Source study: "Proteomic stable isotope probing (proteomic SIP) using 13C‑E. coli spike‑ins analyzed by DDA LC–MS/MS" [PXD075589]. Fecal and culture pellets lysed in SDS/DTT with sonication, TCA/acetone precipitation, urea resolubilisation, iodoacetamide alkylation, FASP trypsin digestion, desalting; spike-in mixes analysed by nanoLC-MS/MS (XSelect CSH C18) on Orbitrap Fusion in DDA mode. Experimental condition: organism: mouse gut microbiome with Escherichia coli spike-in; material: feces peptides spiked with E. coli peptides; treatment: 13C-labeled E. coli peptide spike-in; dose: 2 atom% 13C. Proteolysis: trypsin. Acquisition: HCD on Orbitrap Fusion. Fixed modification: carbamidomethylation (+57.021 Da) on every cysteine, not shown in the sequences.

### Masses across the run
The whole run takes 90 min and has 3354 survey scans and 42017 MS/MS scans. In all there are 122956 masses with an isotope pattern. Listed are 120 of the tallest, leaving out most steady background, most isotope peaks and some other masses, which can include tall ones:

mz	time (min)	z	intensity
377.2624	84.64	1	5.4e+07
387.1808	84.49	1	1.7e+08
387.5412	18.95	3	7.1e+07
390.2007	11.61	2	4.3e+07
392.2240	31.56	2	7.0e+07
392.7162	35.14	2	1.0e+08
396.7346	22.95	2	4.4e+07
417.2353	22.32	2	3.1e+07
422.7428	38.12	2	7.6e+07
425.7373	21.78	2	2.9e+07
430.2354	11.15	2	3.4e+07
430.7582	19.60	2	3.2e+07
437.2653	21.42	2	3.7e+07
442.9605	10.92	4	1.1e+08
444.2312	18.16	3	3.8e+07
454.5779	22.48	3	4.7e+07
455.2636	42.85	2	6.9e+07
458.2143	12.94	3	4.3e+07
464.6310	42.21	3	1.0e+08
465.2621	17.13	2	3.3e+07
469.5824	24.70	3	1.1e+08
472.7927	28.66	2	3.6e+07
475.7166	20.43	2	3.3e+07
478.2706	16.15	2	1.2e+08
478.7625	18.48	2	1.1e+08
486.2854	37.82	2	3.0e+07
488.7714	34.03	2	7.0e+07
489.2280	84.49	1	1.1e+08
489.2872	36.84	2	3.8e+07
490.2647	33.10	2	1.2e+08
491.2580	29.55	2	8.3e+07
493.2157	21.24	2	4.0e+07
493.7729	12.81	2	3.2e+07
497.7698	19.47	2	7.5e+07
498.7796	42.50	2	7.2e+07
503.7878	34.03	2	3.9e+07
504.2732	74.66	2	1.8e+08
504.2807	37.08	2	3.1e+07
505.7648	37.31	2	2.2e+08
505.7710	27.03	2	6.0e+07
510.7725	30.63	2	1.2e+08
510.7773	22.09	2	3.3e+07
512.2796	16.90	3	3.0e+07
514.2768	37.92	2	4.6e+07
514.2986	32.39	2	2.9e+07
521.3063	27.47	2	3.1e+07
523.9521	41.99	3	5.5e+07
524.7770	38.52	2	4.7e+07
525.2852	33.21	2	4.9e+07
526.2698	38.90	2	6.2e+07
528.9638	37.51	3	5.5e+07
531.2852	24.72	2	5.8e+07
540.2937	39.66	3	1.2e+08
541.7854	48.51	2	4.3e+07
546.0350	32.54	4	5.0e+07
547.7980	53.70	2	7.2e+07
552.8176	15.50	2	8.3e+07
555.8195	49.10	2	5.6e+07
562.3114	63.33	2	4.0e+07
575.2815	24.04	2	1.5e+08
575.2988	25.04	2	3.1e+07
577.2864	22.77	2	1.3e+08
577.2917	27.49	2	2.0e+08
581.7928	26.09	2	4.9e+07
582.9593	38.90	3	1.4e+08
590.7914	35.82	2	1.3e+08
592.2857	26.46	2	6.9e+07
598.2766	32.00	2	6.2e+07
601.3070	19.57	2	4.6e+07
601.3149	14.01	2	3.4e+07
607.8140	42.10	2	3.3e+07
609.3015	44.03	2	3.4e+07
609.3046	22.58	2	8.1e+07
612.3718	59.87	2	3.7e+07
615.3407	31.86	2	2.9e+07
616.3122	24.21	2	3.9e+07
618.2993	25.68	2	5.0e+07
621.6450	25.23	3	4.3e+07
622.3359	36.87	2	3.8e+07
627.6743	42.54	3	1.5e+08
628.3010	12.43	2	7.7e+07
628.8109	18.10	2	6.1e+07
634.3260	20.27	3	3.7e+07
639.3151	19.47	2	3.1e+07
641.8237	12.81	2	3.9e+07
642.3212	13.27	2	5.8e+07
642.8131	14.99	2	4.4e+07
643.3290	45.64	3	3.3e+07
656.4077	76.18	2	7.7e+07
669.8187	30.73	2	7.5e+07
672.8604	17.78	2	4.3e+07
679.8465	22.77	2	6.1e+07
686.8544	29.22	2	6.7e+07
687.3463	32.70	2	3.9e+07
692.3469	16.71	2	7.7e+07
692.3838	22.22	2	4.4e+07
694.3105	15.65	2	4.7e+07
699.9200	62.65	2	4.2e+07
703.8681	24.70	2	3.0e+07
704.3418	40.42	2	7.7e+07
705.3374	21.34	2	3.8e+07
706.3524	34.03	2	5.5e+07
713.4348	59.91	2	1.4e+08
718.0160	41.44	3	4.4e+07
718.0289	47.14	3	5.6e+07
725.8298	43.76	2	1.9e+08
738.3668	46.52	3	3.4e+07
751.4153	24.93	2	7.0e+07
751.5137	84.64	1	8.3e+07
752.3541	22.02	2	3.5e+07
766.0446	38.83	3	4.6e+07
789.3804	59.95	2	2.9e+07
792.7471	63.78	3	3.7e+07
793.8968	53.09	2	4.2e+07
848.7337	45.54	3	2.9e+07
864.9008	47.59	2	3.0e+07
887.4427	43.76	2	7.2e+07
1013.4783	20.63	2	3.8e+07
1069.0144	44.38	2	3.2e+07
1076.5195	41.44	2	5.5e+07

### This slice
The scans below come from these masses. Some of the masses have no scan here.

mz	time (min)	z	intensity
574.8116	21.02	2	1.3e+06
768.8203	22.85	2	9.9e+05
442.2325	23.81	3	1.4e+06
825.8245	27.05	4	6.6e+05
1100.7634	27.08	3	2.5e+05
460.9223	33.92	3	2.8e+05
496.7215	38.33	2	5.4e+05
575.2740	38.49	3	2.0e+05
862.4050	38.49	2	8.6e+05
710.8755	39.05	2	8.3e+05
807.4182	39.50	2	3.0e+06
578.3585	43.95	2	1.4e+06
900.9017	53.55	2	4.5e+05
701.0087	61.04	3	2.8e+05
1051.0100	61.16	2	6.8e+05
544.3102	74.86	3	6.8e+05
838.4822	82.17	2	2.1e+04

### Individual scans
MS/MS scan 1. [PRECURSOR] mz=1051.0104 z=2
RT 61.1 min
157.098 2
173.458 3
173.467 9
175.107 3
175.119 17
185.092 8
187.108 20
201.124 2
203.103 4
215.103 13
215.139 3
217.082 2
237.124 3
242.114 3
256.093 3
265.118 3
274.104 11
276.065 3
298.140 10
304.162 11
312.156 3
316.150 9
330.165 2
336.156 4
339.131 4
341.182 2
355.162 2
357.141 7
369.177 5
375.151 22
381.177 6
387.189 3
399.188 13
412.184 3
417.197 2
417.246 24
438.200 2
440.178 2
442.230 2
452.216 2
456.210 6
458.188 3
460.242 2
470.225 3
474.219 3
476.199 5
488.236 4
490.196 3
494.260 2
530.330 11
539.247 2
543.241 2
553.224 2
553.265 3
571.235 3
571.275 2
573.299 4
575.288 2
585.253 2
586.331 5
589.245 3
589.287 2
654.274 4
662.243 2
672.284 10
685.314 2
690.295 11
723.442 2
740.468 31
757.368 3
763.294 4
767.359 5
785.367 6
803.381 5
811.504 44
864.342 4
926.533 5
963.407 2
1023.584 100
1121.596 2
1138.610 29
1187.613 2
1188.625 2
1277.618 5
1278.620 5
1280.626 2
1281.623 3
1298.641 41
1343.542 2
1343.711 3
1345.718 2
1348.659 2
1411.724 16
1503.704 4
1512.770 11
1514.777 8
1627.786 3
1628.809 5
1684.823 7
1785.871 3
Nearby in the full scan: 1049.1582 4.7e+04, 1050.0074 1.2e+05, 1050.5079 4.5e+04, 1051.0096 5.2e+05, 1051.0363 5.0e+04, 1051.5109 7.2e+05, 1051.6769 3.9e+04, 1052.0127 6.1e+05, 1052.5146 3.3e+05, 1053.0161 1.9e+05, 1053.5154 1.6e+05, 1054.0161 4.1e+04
Labelled peaks: 175.119: y1, 304.162: y2, 417.246: y3, 530.330: y4, 740.468: y6, 811.504: y7, 926.533: y8, 1023.584: y9, 1138.610: y10, 1298.641: y11, 1411.724: y12, 1512.770: y13, 1627.786: y14, 1684.823: y15, 1785.871: y16, 215.103: b2, 316.150: b3, 417.197: b4, 474.219: b5, 589.245: b6, 690.295: b7, 803.381: b8, 963.407: b9, 723.442: y6-NH3, 1280.626: y11-H2O, 1281.623: y11-NH3, 298.140: b3-H2O, 399.188: b4-H2O, 456.210: b5-H2O, 571.235: b6-H2O, 672.284: b7-H2O, 785.367: b8-H2O, 1343.542: b13-H2O, 187.108: a2, 175.107: internal TT-CO, 185.092: internal TT-H2O, 201.124: internal VT, 203.103: internal TT, 215.139: internal TL, 217.082: internal DT, 256.093: internal TGD-H2O, 274.104: internal TGD, 276.065: internal CD, 312.156: internal DTL-H2O, 330.165: internal DTL, 375.151: internal TTGD, 381.177: internal PDAP, 387.189: internal GDTL, 490.196: internal DTLC, 494.260: internal PDAPI
Best candidate: DVTTGDTLCDPDAPIILER (99%)

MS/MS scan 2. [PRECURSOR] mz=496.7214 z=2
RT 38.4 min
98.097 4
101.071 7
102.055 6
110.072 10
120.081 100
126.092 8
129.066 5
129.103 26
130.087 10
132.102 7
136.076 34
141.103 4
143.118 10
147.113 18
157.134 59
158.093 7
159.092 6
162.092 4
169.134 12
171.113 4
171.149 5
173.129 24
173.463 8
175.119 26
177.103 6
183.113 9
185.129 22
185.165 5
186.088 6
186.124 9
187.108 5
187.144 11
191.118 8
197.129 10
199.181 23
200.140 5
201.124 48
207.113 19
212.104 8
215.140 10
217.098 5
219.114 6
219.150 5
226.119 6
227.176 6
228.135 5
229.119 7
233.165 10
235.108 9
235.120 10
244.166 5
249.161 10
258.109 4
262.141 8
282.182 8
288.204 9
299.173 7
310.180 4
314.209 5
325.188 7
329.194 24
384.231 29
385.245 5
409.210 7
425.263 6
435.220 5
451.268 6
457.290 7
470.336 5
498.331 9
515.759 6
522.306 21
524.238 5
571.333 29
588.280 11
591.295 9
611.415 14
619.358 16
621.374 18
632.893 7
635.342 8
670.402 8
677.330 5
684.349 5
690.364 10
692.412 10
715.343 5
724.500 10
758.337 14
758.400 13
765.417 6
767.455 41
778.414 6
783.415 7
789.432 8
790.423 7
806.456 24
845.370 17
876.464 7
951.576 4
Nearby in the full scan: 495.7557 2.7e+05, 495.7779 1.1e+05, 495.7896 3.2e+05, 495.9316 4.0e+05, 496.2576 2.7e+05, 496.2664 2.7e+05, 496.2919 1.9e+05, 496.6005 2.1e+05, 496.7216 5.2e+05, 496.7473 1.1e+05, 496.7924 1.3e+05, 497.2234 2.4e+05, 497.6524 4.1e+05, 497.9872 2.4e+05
Labelled peaks: 147.113: y1, 262.141: y2, 409.210: y3, 524.238: y4, 758.337: y6, 845.370: y7, 235.108: b2, 129.103: y1-H2O, 130.087: y1-NH3, 217.098: b2-H2O, 207.113: a2, 120.081: immonium F
Best candidate: FSSFDFDK (99%)
Likely interfering peptide: ISVVEVMGR, 2+, precursor 495.28. Ions: 175.119: y1, 201.124: b2, 591.295: y5, 690.364: y6, 789.432: y7, 876.464: y8

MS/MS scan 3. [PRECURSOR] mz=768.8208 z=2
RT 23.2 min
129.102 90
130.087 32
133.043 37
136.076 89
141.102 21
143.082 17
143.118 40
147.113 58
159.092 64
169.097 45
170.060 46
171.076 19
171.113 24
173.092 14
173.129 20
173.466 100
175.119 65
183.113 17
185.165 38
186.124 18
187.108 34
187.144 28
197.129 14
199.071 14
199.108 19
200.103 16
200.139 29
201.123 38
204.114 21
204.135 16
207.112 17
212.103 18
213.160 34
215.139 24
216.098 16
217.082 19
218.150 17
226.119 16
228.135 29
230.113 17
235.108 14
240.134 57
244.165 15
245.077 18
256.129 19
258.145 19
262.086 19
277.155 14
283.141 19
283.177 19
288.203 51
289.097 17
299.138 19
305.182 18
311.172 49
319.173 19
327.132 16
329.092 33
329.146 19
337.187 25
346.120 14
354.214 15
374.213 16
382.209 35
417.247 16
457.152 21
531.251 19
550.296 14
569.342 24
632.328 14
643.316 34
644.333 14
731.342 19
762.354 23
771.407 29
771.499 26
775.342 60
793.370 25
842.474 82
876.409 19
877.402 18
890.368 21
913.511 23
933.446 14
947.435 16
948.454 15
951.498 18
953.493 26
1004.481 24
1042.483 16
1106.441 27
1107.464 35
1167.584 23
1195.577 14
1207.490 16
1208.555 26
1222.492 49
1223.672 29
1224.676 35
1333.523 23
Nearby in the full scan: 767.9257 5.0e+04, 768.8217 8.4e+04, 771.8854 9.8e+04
Labelled peaks: 175.119: y1, 288.203: y2, 417.247: y3, 762.354: y6, 876.409: y7, 947.435: y8, 1107.464: y9, 1222.492: y10, 1333.523: y11-NH3, 133.043: immonium C(cam), 159.092: immonium W
Best candidate: WQDCANACNEIR (90%)

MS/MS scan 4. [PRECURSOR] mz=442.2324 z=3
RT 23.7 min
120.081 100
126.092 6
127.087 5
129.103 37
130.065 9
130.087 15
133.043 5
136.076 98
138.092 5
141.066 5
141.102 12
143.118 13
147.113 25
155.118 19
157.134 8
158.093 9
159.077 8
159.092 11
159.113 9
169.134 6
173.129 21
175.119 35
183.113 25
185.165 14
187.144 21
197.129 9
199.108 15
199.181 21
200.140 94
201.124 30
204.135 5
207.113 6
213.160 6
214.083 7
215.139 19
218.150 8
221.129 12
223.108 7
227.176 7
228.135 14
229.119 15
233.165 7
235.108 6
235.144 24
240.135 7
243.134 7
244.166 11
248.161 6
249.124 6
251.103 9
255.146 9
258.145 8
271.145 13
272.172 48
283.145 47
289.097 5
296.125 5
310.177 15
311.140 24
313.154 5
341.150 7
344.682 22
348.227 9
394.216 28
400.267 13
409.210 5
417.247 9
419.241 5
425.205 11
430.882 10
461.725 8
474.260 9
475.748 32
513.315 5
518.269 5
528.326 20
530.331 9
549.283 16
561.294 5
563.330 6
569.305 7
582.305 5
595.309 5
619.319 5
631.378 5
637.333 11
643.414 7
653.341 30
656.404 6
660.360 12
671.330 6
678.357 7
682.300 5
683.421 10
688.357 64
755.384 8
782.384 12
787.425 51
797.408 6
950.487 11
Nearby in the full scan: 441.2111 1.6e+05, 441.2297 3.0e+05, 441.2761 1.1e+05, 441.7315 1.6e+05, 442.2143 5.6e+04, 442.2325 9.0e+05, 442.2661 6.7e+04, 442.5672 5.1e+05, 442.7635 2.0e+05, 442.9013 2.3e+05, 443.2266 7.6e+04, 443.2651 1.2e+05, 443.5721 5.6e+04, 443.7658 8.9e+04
Labelled peaks: 175.119: y1, 272.172: y2, 400.267: y3, 528.326: y4, 688.357: y5, 344.682: y5^2+, 787.425: y6, 394.216: y6^2+, 950.487: y7, 475.748: y7^2+, 549.283: y8^2+, 228.135: b2, 637.333: b5, 158.093: y1-NH3, 255.146: y2-NH3, 671.330: y5-NH3, 619.319: b5-H2O, 200.140: a2, 283.145: internal FY-CO, 289.097: internal CQ, 311.140: internal FY, 120.081: immonium F, 133.043: immonium C(cam), 136.076: immonium Y
Best candidate: NLFYVCQKPR (99%)

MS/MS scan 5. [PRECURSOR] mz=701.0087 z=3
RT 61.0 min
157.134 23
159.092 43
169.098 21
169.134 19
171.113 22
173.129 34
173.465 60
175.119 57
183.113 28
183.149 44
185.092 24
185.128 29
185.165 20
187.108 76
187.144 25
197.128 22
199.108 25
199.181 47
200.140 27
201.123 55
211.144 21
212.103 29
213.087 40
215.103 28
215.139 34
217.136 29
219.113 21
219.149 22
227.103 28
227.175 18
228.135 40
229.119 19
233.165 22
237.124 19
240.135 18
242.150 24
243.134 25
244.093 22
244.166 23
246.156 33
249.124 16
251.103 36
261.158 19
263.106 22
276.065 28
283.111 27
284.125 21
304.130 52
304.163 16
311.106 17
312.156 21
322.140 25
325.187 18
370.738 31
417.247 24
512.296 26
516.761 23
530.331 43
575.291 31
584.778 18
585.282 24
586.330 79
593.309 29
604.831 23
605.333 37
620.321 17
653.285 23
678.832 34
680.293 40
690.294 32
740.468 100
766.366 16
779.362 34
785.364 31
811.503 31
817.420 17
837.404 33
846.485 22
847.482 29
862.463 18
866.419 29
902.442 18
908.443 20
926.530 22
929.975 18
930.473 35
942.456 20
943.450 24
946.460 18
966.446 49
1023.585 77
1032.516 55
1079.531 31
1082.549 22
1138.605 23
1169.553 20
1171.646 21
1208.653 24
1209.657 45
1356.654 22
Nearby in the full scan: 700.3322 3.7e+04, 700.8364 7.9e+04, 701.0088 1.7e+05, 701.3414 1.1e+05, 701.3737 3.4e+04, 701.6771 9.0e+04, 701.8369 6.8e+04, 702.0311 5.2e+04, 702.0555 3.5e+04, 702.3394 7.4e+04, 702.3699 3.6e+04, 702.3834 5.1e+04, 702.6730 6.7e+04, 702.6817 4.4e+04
Same neutral mass as scan 1, at another charge and at about the same time. The peaks in common include scan 1's y2, y3, y4, y6, y7, y8, y9 and y10.
Labelled peaks: 175.119: y1, 304.163: y2, 417.247: y3, 530.331: y4, 740.468: y6, 370.738: y6^2+, 811.503: y7, 926.530: y8, 1023.585: y9, 512.296: y9^2+, 1138.605: y10, 215.103: b2, 690.294: b7, 785.364: b8-H2O, 187.108: a2, 284.125: internal PDA
Best candidate: DVTTGDTLCDPDAPIILER (99%)

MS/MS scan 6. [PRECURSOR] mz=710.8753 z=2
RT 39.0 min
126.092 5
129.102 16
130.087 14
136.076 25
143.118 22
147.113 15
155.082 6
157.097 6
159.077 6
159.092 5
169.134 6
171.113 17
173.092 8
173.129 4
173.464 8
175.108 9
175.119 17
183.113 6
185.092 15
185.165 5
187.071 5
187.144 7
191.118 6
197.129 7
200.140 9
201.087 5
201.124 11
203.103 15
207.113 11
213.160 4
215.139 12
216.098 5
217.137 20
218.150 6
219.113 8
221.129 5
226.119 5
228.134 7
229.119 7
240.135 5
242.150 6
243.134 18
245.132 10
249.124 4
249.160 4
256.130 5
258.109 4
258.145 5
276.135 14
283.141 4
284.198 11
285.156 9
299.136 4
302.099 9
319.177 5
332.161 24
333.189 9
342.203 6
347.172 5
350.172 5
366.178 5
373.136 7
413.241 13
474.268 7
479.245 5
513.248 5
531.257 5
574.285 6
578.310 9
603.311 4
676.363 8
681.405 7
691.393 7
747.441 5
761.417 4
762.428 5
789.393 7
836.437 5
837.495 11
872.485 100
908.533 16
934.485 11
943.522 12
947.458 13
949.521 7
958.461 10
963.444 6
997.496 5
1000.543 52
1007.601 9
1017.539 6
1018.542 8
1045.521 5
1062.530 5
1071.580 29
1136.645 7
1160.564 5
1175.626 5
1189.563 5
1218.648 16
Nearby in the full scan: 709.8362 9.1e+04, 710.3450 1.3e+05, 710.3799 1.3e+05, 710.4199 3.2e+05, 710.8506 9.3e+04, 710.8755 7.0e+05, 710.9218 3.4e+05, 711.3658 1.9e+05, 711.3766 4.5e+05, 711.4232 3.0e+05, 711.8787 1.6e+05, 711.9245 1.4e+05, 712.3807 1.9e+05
Labelled peaks: 175.119: y1, 333.189: y3, 676.363: y6, 872.485: y8, 943.522: y9, 1000.543: y10, 1071.580: y11, 1218.648: y12, 203.103: b2, 350.172: b3, 185.092: b2-H2O, 332.161: b3-H2O, 531.257: b6-H2O, 175.108: a2, 226.119: internal GAP, 276.135: internal FAG, 347.172: internal FAGA
Best candidate: TTFAGAPVTLEGTR (99%)

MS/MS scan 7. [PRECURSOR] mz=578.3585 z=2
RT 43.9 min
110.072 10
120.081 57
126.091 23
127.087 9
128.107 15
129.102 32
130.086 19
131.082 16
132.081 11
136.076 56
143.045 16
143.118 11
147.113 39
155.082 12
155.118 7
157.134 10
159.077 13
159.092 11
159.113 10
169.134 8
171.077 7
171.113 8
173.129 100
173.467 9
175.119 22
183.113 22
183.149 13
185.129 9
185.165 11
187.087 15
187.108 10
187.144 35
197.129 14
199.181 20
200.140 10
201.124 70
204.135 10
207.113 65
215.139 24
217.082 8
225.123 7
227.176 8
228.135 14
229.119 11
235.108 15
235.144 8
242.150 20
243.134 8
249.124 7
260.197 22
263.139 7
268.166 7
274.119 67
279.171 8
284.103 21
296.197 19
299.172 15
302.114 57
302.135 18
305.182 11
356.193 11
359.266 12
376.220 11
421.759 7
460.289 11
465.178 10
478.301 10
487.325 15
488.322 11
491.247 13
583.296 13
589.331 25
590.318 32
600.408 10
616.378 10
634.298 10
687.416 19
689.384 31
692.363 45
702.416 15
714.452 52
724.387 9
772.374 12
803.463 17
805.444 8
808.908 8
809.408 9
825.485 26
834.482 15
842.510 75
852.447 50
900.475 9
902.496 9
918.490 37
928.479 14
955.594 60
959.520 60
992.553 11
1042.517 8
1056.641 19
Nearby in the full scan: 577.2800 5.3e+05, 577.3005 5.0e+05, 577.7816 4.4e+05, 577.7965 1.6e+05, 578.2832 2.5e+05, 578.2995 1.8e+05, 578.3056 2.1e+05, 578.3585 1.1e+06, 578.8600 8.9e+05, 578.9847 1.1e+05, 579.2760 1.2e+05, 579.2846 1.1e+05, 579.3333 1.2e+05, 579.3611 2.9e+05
Labelled peaks: 147.113: y1, 260.197: y2, 359.266: y3, 487.325: y4, 600.408: y5, 714.452: y6, 842.510: y7, 421.759: y7^2+, 955.594: y8, 478.301: y8^2+, 1056.641: y9, 201.124: b2, 129.102: y1-H2O, 130.086: y1-NH3, 825.485: y7-NH3, 183.113: b2-H2O, 296.197: b3-H2O, 173.129: a2, 356.193: internal IQN
Best candidate: VTIQNLQVLK (99%)
Likely interfering peptide: DWYVVDATGK, 2+, precursor 577.28. Ions: 204.135: y2, 302.114: b2, 305.182: y3, 376.220: y4, 465.178: b3, 491.247: y5, 590.318: y6, 689.384: y7, 852.447: y8

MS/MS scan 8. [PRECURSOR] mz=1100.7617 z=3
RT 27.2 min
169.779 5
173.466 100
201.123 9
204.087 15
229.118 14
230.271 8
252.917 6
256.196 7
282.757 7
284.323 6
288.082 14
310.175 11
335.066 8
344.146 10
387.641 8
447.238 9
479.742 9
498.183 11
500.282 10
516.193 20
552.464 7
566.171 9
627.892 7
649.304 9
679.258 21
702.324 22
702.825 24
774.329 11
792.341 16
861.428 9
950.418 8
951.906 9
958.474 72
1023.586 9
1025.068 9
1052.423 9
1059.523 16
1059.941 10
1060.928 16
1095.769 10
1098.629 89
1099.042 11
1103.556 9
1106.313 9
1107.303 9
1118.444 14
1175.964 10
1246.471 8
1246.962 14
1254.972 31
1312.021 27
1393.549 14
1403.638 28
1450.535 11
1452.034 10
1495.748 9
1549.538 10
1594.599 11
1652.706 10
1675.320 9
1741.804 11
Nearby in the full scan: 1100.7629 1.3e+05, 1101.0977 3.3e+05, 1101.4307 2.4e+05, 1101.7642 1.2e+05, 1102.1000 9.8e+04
Labelled peaks: 310.175: y2, 447.238: y3, 861.428: y7, 958.474: y8, 479.742: y8^2+, 1059.523: y9, 1403.638: y12, 702.324: y12^2+, 1059.941: y18^2+, 1254.972: y21^2+, 229.118: b2, 344.146: b3, 516.193: b5, 679.258: b6, 792.341: b7, 1246.471: y21-NH3^2+, 498.183: b5-H2O, 774.329: b7-H2O, 201.123: a2, 288.082: internal DDG, 649.304: internal PGQTQH, 702.825: y12^2+ isotope, 1246.962: y21-NH3^2+ isotope
Best candidate: LDDGDYLCDDGCHNSCPSCTPGQTQHYK (90%)

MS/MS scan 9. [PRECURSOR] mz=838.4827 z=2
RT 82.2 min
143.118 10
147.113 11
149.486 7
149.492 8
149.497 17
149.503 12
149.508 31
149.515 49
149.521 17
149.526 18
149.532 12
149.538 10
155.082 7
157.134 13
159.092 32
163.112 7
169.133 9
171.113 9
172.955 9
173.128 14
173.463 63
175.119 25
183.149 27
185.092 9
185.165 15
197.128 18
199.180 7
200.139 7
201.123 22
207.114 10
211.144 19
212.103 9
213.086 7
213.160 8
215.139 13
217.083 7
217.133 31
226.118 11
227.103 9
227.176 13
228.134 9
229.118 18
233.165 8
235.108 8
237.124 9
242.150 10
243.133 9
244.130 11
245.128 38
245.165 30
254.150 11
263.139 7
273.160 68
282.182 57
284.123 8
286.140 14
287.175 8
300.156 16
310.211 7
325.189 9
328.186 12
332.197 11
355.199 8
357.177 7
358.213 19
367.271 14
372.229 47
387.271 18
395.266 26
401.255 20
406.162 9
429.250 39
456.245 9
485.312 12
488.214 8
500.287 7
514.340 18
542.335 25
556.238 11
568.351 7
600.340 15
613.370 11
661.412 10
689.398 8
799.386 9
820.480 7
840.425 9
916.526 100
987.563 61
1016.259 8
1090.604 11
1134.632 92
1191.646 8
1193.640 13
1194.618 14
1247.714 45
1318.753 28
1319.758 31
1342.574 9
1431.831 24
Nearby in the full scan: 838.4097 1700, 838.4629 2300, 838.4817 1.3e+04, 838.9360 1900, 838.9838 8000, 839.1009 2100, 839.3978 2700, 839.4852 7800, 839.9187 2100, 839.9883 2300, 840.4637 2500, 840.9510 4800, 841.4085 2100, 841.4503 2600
Labelled peaks: 175.119: y1, 387.271: y3, 916.526: y8, 987.563: y9, 1134.632: y10, 1247.714: y11, 1318.753: y12, 1431.831: y13, 245.128: b2, 358.213: b3, 429.250: b4, 542.335: b5, 689.398: b6, 217.133: a2, 401.255: a4, 514.340: a5, 661.412: a6, 282.182: internal PLA, 328.186: internal DLV, 332.197: internal ALF, 395.266: internal PLAL, 613.370: internal PLALFA, 1319.758: y12 isotope
Best candidate: FPLALFAPLGFDLVR (99%)

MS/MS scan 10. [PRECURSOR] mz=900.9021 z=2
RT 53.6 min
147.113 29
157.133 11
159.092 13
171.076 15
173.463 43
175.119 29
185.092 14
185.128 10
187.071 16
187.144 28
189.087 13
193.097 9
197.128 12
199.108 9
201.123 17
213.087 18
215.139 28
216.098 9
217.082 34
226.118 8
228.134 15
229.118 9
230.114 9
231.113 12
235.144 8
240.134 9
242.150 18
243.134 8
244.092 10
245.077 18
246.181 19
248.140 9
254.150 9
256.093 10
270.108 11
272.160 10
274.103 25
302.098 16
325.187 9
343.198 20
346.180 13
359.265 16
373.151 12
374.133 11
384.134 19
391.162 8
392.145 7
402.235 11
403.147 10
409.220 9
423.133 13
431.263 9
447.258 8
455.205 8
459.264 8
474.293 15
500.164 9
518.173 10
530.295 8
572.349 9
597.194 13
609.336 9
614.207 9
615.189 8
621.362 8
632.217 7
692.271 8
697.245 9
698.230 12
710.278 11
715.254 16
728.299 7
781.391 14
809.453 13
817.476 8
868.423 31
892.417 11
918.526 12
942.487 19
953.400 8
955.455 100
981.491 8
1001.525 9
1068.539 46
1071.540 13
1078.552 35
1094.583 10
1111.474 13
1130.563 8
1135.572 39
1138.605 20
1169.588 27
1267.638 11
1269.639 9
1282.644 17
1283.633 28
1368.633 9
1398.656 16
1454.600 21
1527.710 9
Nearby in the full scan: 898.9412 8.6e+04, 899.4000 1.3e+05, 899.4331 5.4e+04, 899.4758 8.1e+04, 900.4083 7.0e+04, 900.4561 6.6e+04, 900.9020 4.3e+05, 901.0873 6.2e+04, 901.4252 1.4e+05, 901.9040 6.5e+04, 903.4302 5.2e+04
Labelled peaks: 147.113: y1, 246.181: y2, 359.265: y3, 474.293: y4, 621.362: y5, 781.391: y6, 868.423: y7, 955.455: y8, 1068.539: y9, 1169.588: y10, 1283.633: y11, 1398.656: y12, 1527.710: y13, 217.082: b2, 274.103: b3, 403.147: b4, 518.173: b5, 632.217: b6, 256.093: b3-H2O, 500.164: b5-H2O, 614.207: b6-H2O, 615.189: b6-NH3, 715.254: b7-H2O, 189.087: a2, 302.098: internal DGE, 423.133: internal CFD
Best candidate: TDGEDNTISSCFDLVK (99%)

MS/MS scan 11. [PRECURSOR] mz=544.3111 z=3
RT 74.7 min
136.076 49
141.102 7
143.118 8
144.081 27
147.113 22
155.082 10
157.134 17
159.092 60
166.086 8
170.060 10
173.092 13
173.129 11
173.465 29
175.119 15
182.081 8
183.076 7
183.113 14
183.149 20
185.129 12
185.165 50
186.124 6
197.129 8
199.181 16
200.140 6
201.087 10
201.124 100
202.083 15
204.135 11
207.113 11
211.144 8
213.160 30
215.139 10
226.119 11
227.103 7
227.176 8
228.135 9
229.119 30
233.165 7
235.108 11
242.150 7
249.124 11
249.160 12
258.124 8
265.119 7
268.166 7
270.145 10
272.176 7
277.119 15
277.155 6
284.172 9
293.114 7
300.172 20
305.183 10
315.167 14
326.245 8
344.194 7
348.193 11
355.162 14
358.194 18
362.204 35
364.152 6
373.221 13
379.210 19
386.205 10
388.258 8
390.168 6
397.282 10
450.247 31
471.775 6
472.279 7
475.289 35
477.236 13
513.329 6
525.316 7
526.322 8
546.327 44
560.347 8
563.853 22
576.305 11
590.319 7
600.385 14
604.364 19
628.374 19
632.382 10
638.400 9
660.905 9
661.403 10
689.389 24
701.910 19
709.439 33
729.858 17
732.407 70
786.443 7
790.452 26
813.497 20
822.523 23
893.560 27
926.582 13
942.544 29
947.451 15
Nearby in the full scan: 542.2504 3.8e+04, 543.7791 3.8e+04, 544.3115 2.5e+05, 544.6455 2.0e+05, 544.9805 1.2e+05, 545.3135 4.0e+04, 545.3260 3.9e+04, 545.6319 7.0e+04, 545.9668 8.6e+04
Labelled peaks: 175.119: y1, 373.221: y3, 600.385: y5, 813.497: y7, 926.582: y8, 513.329: y9^2+, 563.853: y10^2+, 628.374: y11^2+, 701.910: y12^2+, 229.119: b2, 201.124: a2, 348.193: a3
Best candidate: DLFETVINVVKPTR (99%)

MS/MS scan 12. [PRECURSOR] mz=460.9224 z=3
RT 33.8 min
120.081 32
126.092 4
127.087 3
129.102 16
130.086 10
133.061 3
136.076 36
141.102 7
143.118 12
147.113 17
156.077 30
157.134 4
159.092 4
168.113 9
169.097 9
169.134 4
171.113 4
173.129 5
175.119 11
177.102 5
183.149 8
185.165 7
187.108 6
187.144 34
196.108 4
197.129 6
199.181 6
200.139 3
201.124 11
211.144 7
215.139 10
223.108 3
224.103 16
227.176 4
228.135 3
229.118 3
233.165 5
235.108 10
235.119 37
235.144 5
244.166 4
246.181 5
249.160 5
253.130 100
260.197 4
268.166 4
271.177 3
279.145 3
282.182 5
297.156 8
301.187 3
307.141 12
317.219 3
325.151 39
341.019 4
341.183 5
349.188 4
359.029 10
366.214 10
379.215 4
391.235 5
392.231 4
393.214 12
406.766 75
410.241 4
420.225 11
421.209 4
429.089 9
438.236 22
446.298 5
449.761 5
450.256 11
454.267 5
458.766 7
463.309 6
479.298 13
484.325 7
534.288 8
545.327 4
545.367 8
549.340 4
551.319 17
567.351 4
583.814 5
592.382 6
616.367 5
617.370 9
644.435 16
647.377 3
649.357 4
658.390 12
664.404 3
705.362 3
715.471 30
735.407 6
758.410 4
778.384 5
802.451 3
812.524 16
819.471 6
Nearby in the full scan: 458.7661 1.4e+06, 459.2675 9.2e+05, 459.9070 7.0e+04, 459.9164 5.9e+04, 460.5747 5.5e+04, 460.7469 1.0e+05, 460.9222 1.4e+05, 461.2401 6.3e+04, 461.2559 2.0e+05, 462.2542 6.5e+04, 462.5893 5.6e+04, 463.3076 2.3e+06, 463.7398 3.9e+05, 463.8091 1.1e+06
Labelled peaks: 147.113: y1, 391.235: y3, 735.407: y6, 583.814: y10^2+, 215.139: b2, 129.102: y1-H2O, 130.086: y1-NH3, 197.129: b2-H2O, 187.144: a2, 120.081: immonium F
Best candidate: TIVGFQTDKPFK (50%)

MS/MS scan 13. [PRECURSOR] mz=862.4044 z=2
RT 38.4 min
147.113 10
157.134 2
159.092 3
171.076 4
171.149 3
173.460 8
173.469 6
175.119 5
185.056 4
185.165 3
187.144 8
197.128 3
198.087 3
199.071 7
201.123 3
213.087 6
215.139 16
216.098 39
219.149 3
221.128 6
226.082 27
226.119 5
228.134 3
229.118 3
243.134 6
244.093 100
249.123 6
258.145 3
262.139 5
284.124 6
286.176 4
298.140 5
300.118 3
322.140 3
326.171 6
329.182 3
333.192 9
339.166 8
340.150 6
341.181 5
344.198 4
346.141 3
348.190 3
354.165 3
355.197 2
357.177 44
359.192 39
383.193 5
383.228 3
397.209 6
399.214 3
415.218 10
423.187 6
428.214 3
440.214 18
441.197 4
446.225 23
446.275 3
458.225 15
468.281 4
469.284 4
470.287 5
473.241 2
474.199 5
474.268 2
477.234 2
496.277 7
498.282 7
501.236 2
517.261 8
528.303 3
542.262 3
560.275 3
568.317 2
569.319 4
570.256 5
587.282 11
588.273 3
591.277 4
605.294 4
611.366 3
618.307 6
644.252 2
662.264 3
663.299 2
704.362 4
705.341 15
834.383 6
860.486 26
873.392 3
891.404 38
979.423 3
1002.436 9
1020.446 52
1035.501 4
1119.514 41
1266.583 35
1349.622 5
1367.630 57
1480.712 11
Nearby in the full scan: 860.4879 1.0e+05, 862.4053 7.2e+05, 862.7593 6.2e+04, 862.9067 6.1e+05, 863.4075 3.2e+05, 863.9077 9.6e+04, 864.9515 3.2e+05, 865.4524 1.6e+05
Labelled peaks: 147.113: y1, 262.139: y2, 359.192: y3, 446.225: y4, 517.261: y5, 618.307: y6, 705.341: y7, 834.383: y8, 891.404: y9, 1020.446: y10, 1119.514: y11, 1266.583: y12, 1367.630: y13, 1480.712: y14, 244.093: b2, 357.177: b3, 458.225: b4, 605.294: b5, 704.362: b6, 341.181: y3-H2O, 428.214: y4-H2O, 1349.622: y13-H2O, 226.082: b2-H2O, 339.166: b3-H2O, 340.150: b3-NH3, 440.214: b4-H2O, 441.197: b4-NH3, 587.282: b5-H2O, 873.392: b8-NH3, 1002.436: b9-NH3, 216.098: a2, 329.182: a3, 187.144: internal IT-CO, 197.128: internal IT-H2O, 201.123: internal VE-CO, 213.087: internal PD, 215.139: internal IT, 221.128: internal TF-CO, 229.118: internal VE, 243.134: internal EI, 249.123: internal TF, 300.118: internal SPD, 348.190: internal TFV, 477.234: internal TFVE
Best candidate: NEITFVEGESTASPDK (99%)

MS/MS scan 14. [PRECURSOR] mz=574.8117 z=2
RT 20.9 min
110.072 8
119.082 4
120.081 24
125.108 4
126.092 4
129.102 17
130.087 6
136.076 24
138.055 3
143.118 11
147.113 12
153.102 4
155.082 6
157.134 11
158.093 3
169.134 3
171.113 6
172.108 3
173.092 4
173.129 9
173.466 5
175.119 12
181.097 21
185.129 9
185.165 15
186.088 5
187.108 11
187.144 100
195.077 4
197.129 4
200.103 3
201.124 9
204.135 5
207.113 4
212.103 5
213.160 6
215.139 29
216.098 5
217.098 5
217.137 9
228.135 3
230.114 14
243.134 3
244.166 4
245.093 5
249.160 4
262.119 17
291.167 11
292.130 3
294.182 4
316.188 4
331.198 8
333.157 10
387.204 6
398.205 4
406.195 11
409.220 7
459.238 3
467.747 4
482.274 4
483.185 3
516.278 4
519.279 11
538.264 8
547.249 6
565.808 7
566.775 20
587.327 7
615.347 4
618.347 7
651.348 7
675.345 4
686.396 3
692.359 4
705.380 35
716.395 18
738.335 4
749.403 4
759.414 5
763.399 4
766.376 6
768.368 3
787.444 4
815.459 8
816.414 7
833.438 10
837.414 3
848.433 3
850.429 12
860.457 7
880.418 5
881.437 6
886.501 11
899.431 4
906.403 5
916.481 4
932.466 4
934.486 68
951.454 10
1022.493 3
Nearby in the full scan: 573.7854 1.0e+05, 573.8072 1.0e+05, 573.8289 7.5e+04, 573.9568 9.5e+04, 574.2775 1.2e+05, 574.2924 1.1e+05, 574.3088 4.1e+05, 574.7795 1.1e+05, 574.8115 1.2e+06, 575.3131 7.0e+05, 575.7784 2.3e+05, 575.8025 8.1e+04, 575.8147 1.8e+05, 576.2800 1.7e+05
Labelled peaks: 147.113: y1, 331.198: y3, 516.278: y5, 615.347: y6, 716.395: y7, 815.459: y8, 886.501: y9, 262.119: b2, 333.157: b3, 129.102: y1-H2O, 130.087: y1-NH3, 245.093: b2-NH3, 120.081: immonium F
Best candidate: FNAVTVNAPSK isolated at M+1 (90%)

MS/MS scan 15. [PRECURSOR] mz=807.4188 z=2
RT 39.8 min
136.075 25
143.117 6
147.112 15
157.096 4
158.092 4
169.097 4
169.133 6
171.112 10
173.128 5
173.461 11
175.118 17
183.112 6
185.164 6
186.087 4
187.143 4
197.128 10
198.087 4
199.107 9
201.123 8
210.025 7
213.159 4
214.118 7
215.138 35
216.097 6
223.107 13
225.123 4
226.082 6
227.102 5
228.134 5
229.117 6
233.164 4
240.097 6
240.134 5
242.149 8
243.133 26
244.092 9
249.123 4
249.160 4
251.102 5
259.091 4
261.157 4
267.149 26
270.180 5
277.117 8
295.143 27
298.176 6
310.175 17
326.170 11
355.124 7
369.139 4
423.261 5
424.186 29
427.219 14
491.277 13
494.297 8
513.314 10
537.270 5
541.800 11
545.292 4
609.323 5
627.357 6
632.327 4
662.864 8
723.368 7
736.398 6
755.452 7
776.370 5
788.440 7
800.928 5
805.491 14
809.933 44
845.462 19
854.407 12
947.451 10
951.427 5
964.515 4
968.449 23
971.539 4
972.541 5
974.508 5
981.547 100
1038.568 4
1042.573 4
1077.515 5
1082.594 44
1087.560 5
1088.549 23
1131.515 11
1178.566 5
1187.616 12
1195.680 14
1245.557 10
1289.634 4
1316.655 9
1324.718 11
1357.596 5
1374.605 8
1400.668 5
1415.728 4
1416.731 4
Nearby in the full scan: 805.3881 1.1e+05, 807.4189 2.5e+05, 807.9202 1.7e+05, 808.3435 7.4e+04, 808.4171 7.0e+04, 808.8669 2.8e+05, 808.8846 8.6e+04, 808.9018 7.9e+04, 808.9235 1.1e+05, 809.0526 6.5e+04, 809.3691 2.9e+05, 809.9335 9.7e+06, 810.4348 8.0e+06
Labelled peaks: 175.118: y1, 788.440: y7, 845.462: y8, 974.508: y9, 1088.549: y10, 1187.616: y11, 1316.655: y12, 1415.728: y13, 199.107: b2, 298.176: b3, 427.219: b4, 158.092: y1-NH3, 171.112: a2, 270.180: a3, 1416.731: y13 isotope
Best candidate: TPVEVNEGPGFVVNR (90%)

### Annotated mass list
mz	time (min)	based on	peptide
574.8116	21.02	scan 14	FNAVTVNAPSK isolated at M+1
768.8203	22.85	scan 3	WQDCANACNEIR
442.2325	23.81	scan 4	NLFYVCQKPR
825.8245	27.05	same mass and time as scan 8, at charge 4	LDDGDYLCDDGCHNSCPSCTPGQTQHYK
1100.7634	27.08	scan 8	LDDGDYLCDDGCHNSCPSCTPGQTQHYK
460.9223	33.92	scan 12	TIVGFQTDKPFK (uncertain)
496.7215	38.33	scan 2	FSSFDFDK
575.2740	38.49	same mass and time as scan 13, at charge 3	NEITFVEGESTASPDK
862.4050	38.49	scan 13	NEITFVEGESTASPDK
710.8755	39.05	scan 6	TTFAGAPVTLEGTR
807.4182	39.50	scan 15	TPVEVNEGPGFVVNR
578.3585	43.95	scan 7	VTIQNLQVLK
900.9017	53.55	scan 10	TDGEDNTISSCFDLVK
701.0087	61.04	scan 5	DVTTGDTLCDPDAPIILER
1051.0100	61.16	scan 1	DVTTGDTLCDPDAPIILER
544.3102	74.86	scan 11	DLFETVINVVKPTR
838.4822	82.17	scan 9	FPLALFAPLGFDLVR